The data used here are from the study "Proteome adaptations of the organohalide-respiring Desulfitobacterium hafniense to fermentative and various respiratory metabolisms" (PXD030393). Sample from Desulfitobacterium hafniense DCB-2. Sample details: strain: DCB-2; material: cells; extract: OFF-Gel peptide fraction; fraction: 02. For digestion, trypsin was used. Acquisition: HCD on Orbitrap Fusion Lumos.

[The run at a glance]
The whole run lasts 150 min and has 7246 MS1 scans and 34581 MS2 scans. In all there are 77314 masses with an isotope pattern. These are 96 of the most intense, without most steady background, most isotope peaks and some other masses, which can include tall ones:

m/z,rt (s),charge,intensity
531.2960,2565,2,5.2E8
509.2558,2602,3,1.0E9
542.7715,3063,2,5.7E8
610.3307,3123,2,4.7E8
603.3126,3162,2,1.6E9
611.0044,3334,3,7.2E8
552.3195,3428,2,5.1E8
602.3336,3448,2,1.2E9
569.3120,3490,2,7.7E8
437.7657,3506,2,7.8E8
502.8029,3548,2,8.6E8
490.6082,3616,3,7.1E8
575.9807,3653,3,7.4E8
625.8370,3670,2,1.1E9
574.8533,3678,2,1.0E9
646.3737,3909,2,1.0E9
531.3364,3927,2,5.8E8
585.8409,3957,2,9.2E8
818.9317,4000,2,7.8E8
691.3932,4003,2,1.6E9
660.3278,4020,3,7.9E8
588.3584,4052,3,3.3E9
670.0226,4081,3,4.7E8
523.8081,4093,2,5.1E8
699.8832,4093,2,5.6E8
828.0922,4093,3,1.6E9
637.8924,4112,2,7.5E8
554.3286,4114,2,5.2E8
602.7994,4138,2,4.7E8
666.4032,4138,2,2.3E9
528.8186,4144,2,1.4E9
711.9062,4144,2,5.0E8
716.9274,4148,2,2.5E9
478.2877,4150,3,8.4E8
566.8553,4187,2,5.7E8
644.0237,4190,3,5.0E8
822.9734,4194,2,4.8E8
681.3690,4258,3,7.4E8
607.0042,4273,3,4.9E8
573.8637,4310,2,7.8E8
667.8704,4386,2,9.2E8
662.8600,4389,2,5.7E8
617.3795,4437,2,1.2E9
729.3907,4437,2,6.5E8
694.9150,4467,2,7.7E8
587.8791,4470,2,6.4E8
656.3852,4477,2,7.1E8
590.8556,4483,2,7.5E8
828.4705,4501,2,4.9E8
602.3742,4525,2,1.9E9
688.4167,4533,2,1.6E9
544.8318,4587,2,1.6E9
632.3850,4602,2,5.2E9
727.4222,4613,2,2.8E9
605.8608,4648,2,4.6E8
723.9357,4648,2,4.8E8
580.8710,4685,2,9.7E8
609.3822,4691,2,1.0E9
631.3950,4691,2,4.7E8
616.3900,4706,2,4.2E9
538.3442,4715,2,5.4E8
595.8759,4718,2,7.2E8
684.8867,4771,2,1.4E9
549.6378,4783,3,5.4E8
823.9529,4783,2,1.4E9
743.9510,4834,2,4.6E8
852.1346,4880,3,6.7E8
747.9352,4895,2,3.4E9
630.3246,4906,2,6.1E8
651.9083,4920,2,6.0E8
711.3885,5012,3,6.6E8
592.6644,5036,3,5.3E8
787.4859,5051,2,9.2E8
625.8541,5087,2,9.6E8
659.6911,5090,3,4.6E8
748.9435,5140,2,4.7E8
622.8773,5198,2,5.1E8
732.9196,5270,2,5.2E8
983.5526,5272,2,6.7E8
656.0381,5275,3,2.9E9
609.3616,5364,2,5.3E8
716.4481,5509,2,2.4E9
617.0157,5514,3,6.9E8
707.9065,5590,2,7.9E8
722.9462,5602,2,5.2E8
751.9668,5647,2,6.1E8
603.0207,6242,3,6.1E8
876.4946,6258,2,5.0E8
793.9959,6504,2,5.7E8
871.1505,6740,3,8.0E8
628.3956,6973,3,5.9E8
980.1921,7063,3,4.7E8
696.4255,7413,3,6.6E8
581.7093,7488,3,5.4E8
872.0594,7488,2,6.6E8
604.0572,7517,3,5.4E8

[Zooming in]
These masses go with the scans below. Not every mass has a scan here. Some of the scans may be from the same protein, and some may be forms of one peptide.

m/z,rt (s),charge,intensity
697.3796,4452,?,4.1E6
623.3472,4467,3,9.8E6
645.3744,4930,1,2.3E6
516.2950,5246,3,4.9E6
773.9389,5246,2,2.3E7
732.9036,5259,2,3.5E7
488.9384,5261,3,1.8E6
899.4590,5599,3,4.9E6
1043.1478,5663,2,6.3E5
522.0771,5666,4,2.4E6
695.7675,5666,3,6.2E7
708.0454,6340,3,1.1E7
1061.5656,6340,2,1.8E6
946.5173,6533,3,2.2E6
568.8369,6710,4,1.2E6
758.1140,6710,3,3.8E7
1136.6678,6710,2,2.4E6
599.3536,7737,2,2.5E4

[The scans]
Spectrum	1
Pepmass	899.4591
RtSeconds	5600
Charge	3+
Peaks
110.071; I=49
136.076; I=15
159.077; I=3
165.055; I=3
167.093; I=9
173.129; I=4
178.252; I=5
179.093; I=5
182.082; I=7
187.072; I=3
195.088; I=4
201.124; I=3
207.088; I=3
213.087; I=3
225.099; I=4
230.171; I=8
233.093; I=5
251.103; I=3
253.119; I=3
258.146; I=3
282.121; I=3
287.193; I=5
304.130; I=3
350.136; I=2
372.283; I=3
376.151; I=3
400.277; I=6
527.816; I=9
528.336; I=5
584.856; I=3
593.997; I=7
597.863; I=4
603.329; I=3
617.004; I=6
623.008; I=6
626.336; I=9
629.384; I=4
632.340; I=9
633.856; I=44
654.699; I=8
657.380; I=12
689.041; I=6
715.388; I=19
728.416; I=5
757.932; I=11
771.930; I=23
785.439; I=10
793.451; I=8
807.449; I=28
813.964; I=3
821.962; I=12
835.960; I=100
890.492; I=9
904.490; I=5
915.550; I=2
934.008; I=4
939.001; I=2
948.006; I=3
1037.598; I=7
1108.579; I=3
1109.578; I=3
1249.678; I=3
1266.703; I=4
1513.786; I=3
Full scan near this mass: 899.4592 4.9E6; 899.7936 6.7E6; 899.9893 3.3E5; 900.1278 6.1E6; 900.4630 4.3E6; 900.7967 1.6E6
Suggested sequence: (tmt)-GLQEAGIRPDYLAGHSLGEYSAY (99%)
From: Malonyl CoA-acyl carrier protein transacylase (Dhaf_3818, B8FRS4)
Fragment ions:
182.08  y1
253.12  y2
287.19  b1
400.28  b2
528.34  b3
657.38  b4
728.42  b5
785.44  b6
527.82  b8++
1266.70  b10
633.86  b10++
715.39  b11++
771.93  b12++
807.45  b13++
835.96  b14++
904.49  b15++
948.01  b16++
1037.60  b8-NH3
1249.68  b10-NH3
939.00  b16-H2O++
372.28  a2
629.38  a4
159.08  internal SA
167.09  internal GH-CO
173.13  internal SL-CO
187.07  internal GE
195.09  internal GH
201.12  internal SL
207.09  internal HS-H2O
213.09  internal PD
225.10  internal HS
233.09  internal YS-H2O
251.10  internal YS
258.15  internal SLG
282.12  internal GHS
350.14  internal GEY
376.15  internal PDY
110.07  Imm-H
136.08  Imm-Y
230.17  cleaved tag

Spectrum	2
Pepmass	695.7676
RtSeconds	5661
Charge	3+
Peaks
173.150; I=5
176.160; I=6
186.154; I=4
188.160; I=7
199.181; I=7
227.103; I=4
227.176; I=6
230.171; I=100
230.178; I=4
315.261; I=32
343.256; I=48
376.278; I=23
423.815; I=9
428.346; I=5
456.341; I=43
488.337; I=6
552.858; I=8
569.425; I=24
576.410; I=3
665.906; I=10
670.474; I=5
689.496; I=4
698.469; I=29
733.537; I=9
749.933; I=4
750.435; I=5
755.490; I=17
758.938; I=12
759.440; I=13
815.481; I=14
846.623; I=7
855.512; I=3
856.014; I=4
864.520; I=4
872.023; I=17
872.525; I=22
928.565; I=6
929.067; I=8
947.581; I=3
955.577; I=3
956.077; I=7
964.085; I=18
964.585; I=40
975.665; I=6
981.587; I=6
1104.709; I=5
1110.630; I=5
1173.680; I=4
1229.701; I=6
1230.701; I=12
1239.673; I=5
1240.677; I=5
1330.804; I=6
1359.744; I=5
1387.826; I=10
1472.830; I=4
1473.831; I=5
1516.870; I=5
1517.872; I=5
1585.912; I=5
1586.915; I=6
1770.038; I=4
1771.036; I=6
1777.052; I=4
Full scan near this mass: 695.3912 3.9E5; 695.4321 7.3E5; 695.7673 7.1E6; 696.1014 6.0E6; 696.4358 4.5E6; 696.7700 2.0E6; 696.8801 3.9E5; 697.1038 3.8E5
Suggested sequence: (tmt)-ILLEGPEEELK(tmt)K(tmt) (99%)
From: Malonyl CoA-acyl carrier protein transacylase (Dhaf_3818, B8FRS4)
Fragment ions:
376.28  y1
733.54  y2
846.62  y3
423.82  y3++
975.67  y4
488.34  y4++
1104.71  y5
552.86  y5++
1330.80  y7
665.91  y7++
1387.83  y8
1516.87  y9
758.94  y9++
815.48  y10++
872.02  y11++
343.26  b1
456.34  b2
569.43  b3
698.47  b4
755.49  b5
981.59  b7
1110.63  b8
1239.67  b9
855.51  b11++
749.93  y9-H2O++
315.26  a1
428.35  a2
670.47  a4
199.18  internal LL-CO
227.10  internal PE
227.18  internal LL
230.17  cleaved tag
750.44  y9-H2O++ isotope
759.44  y9++ isotope
856.01  b11++ isotope
872.53  y11++ isotope
1240.68  b9 isotope
1517.87  y9 isotope

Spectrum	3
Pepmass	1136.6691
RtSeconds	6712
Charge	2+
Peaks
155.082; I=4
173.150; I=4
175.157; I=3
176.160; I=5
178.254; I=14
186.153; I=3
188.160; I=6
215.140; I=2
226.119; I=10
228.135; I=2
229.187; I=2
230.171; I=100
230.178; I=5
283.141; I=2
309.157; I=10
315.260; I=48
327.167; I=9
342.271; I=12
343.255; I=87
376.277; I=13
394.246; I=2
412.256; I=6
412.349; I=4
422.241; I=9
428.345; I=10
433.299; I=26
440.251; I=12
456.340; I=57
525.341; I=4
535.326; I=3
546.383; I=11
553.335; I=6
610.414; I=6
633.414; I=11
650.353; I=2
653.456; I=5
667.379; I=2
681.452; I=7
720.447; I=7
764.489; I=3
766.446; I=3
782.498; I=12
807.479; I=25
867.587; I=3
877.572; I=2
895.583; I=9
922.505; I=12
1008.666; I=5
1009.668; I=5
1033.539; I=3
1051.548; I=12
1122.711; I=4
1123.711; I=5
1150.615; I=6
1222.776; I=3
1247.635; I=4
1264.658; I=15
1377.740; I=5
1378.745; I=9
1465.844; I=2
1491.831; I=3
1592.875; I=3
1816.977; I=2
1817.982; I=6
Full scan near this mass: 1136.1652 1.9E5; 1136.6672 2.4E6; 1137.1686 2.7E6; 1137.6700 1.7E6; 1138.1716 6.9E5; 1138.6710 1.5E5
Suggested sequence: (tmt)-ILPGATLINVEDSSSLGK(tmt) (99%)
From: Malonyl CoA-acyl carrier protein transacylase (Dhaf_3818, B8FRS4)
Fragment ions:
376.28  y1
433.30  y2
546.38  y3
633.41  y4
720.45  y5
807.48  y6
922.51  y7
1051.55  y8
1150.62  y9
1264.66  y10
1377.74  y11
1816.98  y16
343.26  b1
456.34  b2
610.41  b4
681.45  b5
782.50  b6
895.58  b7
1008.67  b8
1122.71  b9
1465.84  b12
1033.54  y8-H2O
1247.64  y10-NH3
764.49  b6-H2O
877.57  b7-H2O
315.26  a1
428.35  a2
653.46  a5
867.59  a7
155.08  internal PG
215.14  internal TL
226.12  internal PGA
228.14  internal IN
327.17  internal PGAT
440.25  internal PGATL
553.34  internal PGATLI
230.17  cleaved tag
1009.67  b8 isotope
1123.71  b9 isotope

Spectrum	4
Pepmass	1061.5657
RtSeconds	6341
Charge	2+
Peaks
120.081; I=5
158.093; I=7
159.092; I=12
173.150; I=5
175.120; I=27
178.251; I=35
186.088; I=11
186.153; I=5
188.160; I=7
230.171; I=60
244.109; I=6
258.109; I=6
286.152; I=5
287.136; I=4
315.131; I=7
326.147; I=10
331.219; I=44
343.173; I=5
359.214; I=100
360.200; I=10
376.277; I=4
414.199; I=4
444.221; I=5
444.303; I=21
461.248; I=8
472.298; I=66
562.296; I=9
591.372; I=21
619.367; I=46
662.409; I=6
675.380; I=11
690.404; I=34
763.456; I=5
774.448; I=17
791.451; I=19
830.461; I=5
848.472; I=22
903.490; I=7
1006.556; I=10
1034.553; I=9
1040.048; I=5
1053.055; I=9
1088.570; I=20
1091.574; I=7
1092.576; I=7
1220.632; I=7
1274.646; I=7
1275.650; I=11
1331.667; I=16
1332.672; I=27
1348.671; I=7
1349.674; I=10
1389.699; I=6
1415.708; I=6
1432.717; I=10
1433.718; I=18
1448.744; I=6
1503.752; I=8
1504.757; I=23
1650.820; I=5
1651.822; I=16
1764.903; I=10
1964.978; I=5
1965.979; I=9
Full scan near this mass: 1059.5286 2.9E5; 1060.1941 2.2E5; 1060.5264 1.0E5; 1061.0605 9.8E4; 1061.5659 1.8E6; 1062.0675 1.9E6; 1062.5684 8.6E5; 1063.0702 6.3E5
Suggested sequence: (tmt)-ELFATGWGQEVLTTGQR (99%)
From: Malonyl CoA-acyl carrier protein transacylase (Dhaf_3818, B8FRS4)
Fragment ions:
175.12  y1
360.20  y3
461.25  y4
562.30  y5
675.38  y6
774.45  y7
903.49  y8
1088.57  y10
1274.65  y11
1331.67  y12
1432.72  y13
1503.75  y14
1650.82  y15
359.21  b1
472.30  b2
619.37  b3
690.40  b4
791.45  b5
848.47  b6
1034.55  b7
1091.57  b8
1348.67  b10
158.09  y1-NH3
286.15  y2-NH3
343.17  y3-NH3
444.22  y4-NH3
1415.71  y13-NH3
830.46  b6-H2O
331.22  a1
444.30  a2
591.37  a3
662.41  a4
763.46  a5
1006.56  a7
1053.06  precursor-NH3++
186.09  internal GQ
244.11  internal GW
258.11  internal QE
287.14  internal TGQ
315.13  internal GQE
414.20  internal GQEV
120.08  Imm-F
159.09  Imm-W
230.17  cleaved tag
1092.58  b8 isotope
1275.65  y11 isotope
1349.67  b10 isotope
1433.72  y13 isotope

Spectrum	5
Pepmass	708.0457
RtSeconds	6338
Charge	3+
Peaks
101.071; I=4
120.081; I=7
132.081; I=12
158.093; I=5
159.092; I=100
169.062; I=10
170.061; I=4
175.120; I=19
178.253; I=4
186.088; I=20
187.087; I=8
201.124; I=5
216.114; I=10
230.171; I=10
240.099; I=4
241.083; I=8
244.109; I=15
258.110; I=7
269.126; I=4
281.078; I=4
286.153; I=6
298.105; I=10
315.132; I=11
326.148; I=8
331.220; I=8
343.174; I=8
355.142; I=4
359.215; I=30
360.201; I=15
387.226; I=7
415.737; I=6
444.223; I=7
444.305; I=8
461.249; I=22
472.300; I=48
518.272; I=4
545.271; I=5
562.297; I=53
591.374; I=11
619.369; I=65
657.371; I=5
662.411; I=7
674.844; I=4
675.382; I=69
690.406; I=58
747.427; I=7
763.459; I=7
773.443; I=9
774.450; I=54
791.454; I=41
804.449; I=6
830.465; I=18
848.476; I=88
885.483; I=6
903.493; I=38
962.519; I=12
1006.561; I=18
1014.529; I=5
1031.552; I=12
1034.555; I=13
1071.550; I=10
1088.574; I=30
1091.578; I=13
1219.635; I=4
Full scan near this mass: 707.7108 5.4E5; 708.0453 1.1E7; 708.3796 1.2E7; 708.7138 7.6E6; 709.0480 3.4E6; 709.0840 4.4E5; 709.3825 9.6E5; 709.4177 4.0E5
The same neutral mass as scan 4, in a different charge state and at about the same time. Recurring here: scan 4's y1, y3, y4, y5, y6, y7, y8 and y10.
Suggested sequence: (tmt)-ELFATGWGQEVLTTGQR (99%)
From: Malonyl CoA-acyl carrier protein transacylase (Dhaf_3818, B8FRS4)
Fragment ions:
175.12  y1
360.20  y3
461.25  y4
562.30  y5
675.38  y6
774.45  y7
903.49  y8
1031.55  y9
1088.57  y10
359.22  b1
472.30  b2
619.37  b3
690.41  b4
791.45  b5
848.48  b6
1034.56  b7
1091.58  b8
1219.64  b9
158.09  y1-NH3
286.15  y2-NH3
343.17  y3-NH3
444.22  y4-NH3
545.27  y5-NH3
657.37  y6-H2O
885.48  y8-H2O
1014.53  y9-NH3
1071.55  y10-NH3
773.44  b5-H2O
830.47  b6-H2O
331.22  a1
444.31  a2
591.37  a3
662.41  a4
763.46  a5
1006.56  a7
186.09  internal GQ
216.11  internal GW-CO
240.10  internal QE-H2O
244.11  internal GW
258.11  internal QE
315.13  internal GQE
101.07  Imm-Q
120.08  Imm-F
159.09  Imm-W
230.17  cleaved tag

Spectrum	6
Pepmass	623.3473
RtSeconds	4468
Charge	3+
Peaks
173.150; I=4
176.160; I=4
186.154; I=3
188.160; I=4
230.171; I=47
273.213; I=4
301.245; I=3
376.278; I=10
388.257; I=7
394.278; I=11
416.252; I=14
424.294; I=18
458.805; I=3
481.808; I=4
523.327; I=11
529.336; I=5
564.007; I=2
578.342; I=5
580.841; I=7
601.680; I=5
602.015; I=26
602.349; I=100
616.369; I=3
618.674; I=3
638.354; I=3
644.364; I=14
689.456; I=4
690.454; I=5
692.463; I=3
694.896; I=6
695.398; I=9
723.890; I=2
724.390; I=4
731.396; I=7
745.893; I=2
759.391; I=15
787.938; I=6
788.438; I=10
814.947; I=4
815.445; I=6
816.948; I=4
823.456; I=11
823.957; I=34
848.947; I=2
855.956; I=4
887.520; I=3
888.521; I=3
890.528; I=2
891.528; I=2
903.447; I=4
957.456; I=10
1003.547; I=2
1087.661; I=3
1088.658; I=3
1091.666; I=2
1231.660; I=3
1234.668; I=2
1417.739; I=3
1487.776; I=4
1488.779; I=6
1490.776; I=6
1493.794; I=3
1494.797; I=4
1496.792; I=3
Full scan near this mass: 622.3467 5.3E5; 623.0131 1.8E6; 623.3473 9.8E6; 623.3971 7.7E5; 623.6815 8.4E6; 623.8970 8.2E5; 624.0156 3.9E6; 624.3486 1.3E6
Suggested sequence: (tmt)-WLDDM(ox)DNK(tmt)K(tmt) (99%)
From: Beta-lactamase domain protein (Dhaf_2788, B8FX93)
Fragment ions:
376.28  y1
424.29  y3++
481.81  y4++
416.25  b1
529.34  b2
644.36  b3
759.39  b4
957.46  b6-CH4SO
388.26  a1
616.37  a3
731.40  a4
602.02  precursor-CH4SO+++
230.17  cleaved tag

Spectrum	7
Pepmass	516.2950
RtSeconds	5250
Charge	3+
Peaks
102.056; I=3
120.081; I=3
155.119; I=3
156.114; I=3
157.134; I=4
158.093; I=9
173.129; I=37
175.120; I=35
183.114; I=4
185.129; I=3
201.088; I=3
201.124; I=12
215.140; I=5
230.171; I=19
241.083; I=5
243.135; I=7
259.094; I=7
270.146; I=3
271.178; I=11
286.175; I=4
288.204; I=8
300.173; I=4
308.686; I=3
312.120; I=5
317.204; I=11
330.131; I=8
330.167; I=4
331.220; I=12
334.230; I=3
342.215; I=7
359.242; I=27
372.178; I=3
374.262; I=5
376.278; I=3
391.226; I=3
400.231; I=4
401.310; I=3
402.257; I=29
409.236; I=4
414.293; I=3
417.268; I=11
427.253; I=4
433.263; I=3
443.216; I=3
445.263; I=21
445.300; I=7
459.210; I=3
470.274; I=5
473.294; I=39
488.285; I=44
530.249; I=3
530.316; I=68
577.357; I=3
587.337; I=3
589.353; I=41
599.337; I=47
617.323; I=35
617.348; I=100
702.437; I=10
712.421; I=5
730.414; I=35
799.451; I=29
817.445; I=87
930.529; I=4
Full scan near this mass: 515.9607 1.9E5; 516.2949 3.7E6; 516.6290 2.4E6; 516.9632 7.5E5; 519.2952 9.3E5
Suggested sequence: (tmt)-TAAGSISLEEALR (85%) or (tmt)-TAAGSLSLEEALR (15%)
The sequence fits with Ile and with Leu.
From: Malonyl CoA-acyl carrier protein transacylase (Dhaf_3818, B8FRS4)
Fragment ions, assuming the first:
175.12  y1
288.20  y2
359.24  y3
488.29  y4
617.32  y5
730.41  y6
817.45  y7
331.22  b1
402.26  b2
473.29  b3
530.32  b4
617.35  b5
158.09  y1-NH3
271.18  y2-NH3
342.22  y3-NH3
470.27  y4-H2O
599.34  b5-H2O
712.42  b6-H2O
799.45  b7-H2O
374.26  a2
445.30  a3
589.35  a5
157.13  internal AL-CO
173.13  internal SI-CO
183.11  internal SI-H2O
185.13  internal AL
201.09  internal EA
201.12  internal SI
215.14  internal LE-CO
241.08  internal EE-H2O
243.14  internal LE
259.09  internal EE
312.12  internal EEA-H2O
330.13  internal EEA
330.17  internal SLE
372.18  internal LEE
443.22  internal LEEA
459.21  internal SLEE
102.06  Imm-E
230.17  cleaved tag

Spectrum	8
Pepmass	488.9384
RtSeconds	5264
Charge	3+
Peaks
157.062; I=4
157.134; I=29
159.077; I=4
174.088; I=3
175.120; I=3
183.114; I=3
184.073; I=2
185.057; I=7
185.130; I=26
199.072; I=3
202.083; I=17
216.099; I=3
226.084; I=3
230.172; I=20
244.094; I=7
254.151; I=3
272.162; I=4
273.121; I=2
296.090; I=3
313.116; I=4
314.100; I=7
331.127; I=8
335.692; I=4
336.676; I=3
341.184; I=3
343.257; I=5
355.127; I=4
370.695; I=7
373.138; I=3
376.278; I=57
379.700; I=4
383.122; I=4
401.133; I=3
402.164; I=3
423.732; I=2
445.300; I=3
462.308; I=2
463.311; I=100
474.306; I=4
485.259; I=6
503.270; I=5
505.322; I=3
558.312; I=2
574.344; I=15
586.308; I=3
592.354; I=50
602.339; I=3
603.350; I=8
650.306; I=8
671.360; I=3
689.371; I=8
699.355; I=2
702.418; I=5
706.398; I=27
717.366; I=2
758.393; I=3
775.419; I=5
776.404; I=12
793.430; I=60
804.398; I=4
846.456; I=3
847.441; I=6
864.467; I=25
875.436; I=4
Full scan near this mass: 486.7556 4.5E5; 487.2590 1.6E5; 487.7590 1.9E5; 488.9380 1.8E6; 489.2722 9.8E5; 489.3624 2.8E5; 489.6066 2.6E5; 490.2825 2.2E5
Suggested sequence: (tmt)-EGSM(ox)IVESLVR (90%)
From: Malonyl CoA-acyl carrier protein transacylase (Dhaf_3818, B8FRS4)
Fragment ions:
175.12  y1
474.31  y4
603.35  y5
702.42  y6
503.27  b3
650.31  b4
485.26  b3-H2O
586.31  b4-CH4SO
230.17  cleaved tag

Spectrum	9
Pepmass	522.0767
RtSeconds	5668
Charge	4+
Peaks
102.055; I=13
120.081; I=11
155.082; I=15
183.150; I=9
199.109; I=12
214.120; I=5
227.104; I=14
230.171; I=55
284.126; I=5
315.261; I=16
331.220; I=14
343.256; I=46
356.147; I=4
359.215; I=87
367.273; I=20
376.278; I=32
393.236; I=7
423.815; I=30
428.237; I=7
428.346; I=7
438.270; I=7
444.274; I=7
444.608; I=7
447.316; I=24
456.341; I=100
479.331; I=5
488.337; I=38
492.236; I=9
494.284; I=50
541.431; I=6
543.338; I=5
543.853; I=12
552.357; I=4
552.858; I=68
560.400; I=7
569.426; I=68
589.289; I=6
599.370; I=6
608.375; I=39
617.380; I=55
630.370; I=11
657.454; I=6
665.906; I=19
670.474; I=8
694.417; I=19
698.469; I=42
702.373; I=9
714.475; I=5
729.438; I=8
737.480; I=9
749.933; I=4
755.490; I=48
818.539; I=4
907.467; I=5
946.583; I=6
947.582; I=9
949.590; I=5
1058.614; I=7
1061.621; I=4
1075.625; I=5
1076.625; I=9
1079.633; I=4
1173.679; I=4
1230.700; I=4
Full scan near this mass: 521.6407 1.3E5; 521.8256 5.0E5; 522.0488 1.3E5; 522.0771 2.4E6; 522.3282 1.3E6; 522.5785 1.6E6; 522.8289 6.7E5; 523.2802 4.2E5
The same neutral mass as scan 2, at another charge and at about the same time. Recurring here: that scan's b3, b4, b5, y1, y3++, y4++, y5++ and y7++.
Suggested sequence: (tmt)-ILLEGPEEELK(tmt)K(tmt) (99%)
From: Malonyl CoA-acyl carrier protein transacylase (Dhaf_3818, B8FRS4)
Fragment ions:
376.28  y1
367.27  y2++
423.82  y3++
488.34  y4++
552.86  y5++
617.38  y6++
665.91  y7++
444.27  y7+++
694.42  y8++
343.26  b1
456.34  b2
569.43  b3
698.47  b4
755.49  b5
479.33  y4-H2O++
543.85  y5-H2O++
608.38  y6-H2O++
749.93  y9-H2O++
737.48  b5-H2O
315.26  a1
428.35  a2
541.43  a3
670.47  a4
155.08  internal GP
199.11  internal PE-CO
227.10  internal PE
284.13  internal EGP
356.15  internal PEE
729.44  internal EELK(tmt)
102.06  Imm-E
230.17  cleaved tag
444.61  y7+++ isotope

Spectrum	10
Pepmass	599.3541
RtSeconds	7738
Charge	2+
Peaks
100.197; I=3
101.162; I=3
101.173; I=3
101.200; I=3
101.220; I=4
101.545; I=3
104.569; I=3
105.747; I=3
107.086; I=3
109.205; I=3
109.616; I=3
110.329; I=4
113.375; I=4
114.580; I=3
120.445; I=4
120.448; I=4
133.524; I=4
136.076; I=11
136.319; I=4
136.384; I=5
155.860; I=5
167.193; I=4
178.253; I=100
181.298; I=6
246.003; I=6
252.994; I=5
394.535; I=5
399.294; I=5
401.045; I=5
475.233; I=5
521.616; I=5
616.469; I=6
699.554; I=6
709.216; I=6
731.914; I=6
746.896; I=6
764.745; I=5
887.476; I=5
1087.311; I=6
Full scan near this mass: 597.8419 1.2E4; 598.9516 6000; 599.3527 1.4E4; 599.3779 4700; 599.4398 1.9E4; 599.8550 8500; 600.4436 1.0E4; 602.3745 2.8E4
Suggested sequence: unknown

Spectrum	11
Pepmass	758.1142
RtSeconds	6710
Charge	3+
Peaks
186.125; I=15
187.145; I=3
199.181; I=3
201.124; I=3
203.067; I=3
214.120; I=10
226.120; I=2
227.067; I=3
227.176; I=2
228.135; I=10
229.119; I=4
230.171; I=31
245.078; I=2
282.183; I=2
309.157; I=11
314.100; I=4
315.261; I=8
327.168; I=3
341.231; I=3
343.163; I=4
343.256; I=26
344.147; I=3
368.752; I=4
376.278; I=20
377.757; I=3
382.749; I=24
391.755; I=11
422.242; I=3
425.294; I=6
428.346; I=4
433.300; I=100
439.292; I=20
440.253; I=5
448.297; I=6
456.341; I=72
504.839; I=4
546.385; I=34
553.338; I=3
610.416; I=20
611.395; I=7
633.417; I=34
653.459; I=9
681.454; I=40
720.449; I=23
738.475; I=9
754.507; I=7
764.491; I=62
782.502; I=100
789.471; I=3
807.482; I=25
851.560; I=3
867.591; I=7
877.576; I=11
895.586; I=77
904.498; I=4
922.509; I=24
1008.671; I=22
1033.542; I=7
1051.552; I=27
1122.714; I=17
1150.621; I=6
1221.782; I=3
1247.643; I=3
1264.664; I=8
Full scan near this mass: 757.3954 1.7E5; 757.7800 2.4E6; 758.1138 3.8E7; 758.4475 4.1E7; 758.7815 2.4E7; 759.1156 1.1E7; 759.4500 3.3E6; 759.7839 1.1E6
The same neutral mass as scan 3, in a different charge state and at about the same time. Shared peaks include scan 3's y3, y4, y5, y6, y7, y8, y9 and y10.
Suggested sequence: (tmt)-ILPGATLINVEDSSSLGK(tmt) (99%)
From: Malonyl CoA-acyl carrier protein transacylase (Dhaf_3818, B8FRS4)
Fragment ions:
376.28  y1
433.30  y2
546.39  y3
633.42  y4
720.45  y5
807.48  y6
922.51  y7
1051.55  y8
1150.62  y9
1264.66  y10
343.26  b1
456.34  b2
610.42  b4
681.45  b5
782.50  b6
895.59  b7
1008.67  b8
1122.71  b9
1221.78  b10
789.47  y6-H2O
904.50  y7-H2O
1033.54  y8-H2O
1247.64  y10-NH3
764.49  b6-H2O
877.58  b7-H2O
315.26  a1
428.35  a2
653.46  a5
754.51  a6
867.59  a7
186.13  internal NV-CO
199.18  internal LI-CO
201.12  internal SL
203.07  internal DS
214.12  internal NV
226.12  internal PGA
227.07  internal ED-H2O
227.18  internal LI
228.14  internal IN
229.12  internal VE
245.08  internal ED
327.17  internal PGAT
343.16  internal NVE
344.15  internal VED
440.25  internal PGATL
553.34  internal PGATLI
230.17  cleaved tag

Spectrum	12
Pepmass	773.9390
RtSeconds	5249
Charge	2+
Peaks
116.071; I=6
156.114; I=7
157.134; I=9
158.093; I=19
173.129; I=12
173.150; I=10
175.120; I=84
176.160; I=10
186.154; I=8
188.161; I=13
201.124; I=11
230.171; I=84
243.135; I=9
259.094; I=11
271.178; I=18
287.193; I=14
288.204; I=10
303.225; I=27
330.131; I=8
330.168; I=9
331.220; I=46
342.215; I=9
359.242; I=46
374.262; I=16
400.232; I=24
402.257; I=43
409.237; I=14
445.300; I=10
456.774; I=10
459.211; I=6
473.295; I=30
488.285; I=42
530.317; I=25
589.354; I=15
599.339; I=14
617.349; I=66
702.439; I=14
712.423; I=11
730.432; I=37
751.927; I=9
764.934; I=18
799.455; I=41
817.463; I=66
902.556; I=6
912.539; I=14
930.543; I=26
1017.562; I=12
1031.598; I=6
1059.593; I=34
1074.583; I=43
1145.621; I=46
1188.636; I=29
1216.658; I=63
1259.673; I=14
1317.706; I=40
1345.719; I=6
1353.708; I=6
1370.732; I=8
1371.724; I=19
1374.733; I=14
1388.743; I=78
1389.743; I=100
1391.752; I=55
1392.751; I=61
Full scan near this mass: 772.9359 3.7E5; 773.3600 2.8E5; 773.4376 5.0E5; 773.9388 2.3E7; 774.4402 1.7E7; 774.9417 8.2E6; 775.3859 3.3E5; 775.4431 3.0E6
The same neutral mass as scan 7, in a different charge state and at about the same time. The peaks in common include scan 7's b2, b3, b4, b5, y1, y2, y3 and y4.
Suggested sequence: (tmt)-TAAGSISLEEALR (85%) or (tmt)-TAAGSLSLEEALR (15%)
The sequence fits with Ile and with Leu.
From: Malonyl CoA-acyl carrier protein transacylase (Dhaf_3818, B8FRS4)
Fragment ions, assuming the first:
175.12  y1
288.20  y2
359.24  y3
488.29  y4
1017.56  y9
1074.58  y10
1145.62  y11
1216.66  y12
331.22  b1
402.26  b2
473.30  b3
530.32  b4
617.35  b5
730.43  b6
817.46  b7
930.54  b8
1059.59  b9
1188.64  b10
1259.67  b11
158.09  y1-NH3
271.18  y2-NH3
342.22  y3-NH3
599.34  b5-H2O
712.42  b6-H2O
799.46  b7-H2O
912.54  b8-H2O
303.23  a1
374.26  a2
445.30  a3
589.35  a5
702.44  a6
902.56  a8
1031.60  a9
764.93  precursor-H2O++
173.13  internal SI-CO
201.12  internal SI
243.14  internal LE
259.09  internal EE
330.13  internal EEA
330.17  internal SLE
459.21  internal SLEE
230.17  cleaved tag

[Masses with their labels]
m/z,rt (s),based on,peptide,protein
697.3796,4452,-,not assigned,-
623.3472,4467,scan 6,(tmt)-WLDDM(ox)DNK(tmt)K(tmt),Beta-lactamase domain protein (B8FX93)
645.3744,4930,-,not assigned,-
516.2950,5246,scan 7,(tmt)-TAAGSISLEEALR,Malonyl CoA-acyl carrier protein transacylase (B8FRS4)
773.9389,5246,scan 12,(tmt)-TAAGSISLEEALR,Malonyl CoA-acyl carrier protein transacylase (B8FRS4)
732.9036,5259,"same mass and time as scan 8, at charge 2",(tmt)-EGSM(ox)IVESLVR,Malonyl CoA-acyl carrier protein transacylase (B8FRS4)
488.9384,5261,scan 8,(tmt)-EGSM(ox)IVESLVR,Malonyl CoA-acyl carrier protein transacylase (B8FRS4)
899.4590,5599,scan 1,(tmt)-GLQEAGIRPDYLAGHSLGEYSAY,Malonyl CoA-acyl carrier protein transacylase (B8FRS4)
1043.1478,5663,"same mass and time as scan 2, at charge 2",(tmt)-ILLEGPEEELK(tmt)K(tmt),Malonyl CoA-acyl carrier protein transacylase (B8FRS4)
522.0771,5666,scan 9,(tmt)-ILLEGPEEELK(tmt)K(tmt),Malonyl CoA-acyl carrier protein transacylase (B8FRS4)
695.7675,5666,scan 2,(tmt)-ILLEGPEEELK(tmt)K(tmt),Malonyl CoA-acyl carrier protein transacylase (B8FRS4)
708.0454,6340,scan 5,(tmt)-ELFATGWGQEVLTTGQR,Malonyl CoA-acyl carrier protein transacylase (B8FRS4)
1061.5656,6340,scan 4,(tmt)-ELFATGWGQEVLTTGQR,Malonyl CoA-acyl carrier protein transacylase (B8FRS4)
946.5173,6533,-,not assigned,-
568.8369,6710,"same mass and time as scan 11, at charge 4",(tmt)-ILPGATLINVEDSSSLGK(tmt),Malonyl CoA-acyl carrier protein transacylase (B8FRS4)
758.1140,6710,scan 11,(tmt)-ILPGATLINVEDSSSLGK(tmt),Malonyl CoA-acyl carrier protein transacylase (B8FRS4)
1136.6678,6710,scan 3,(tmt)-ILPGATLINVEDSSSLGK(tmt),Malonyl CoA-acyl carrier protein transacylase (B8FRS4)
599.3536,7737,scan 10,not assigned,-

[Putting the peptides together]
- Scans 1, 2, 3, 4, 5, 7, 8, 9, 11 and 12: 6 peptides of Malonyl CoA-acyl carrier protein transacylase (Dhaf_3818, B8FRS4). These scans cover residues 21-37, 46-57, 75-110, 239-249 and 288-305 of its 313 residues.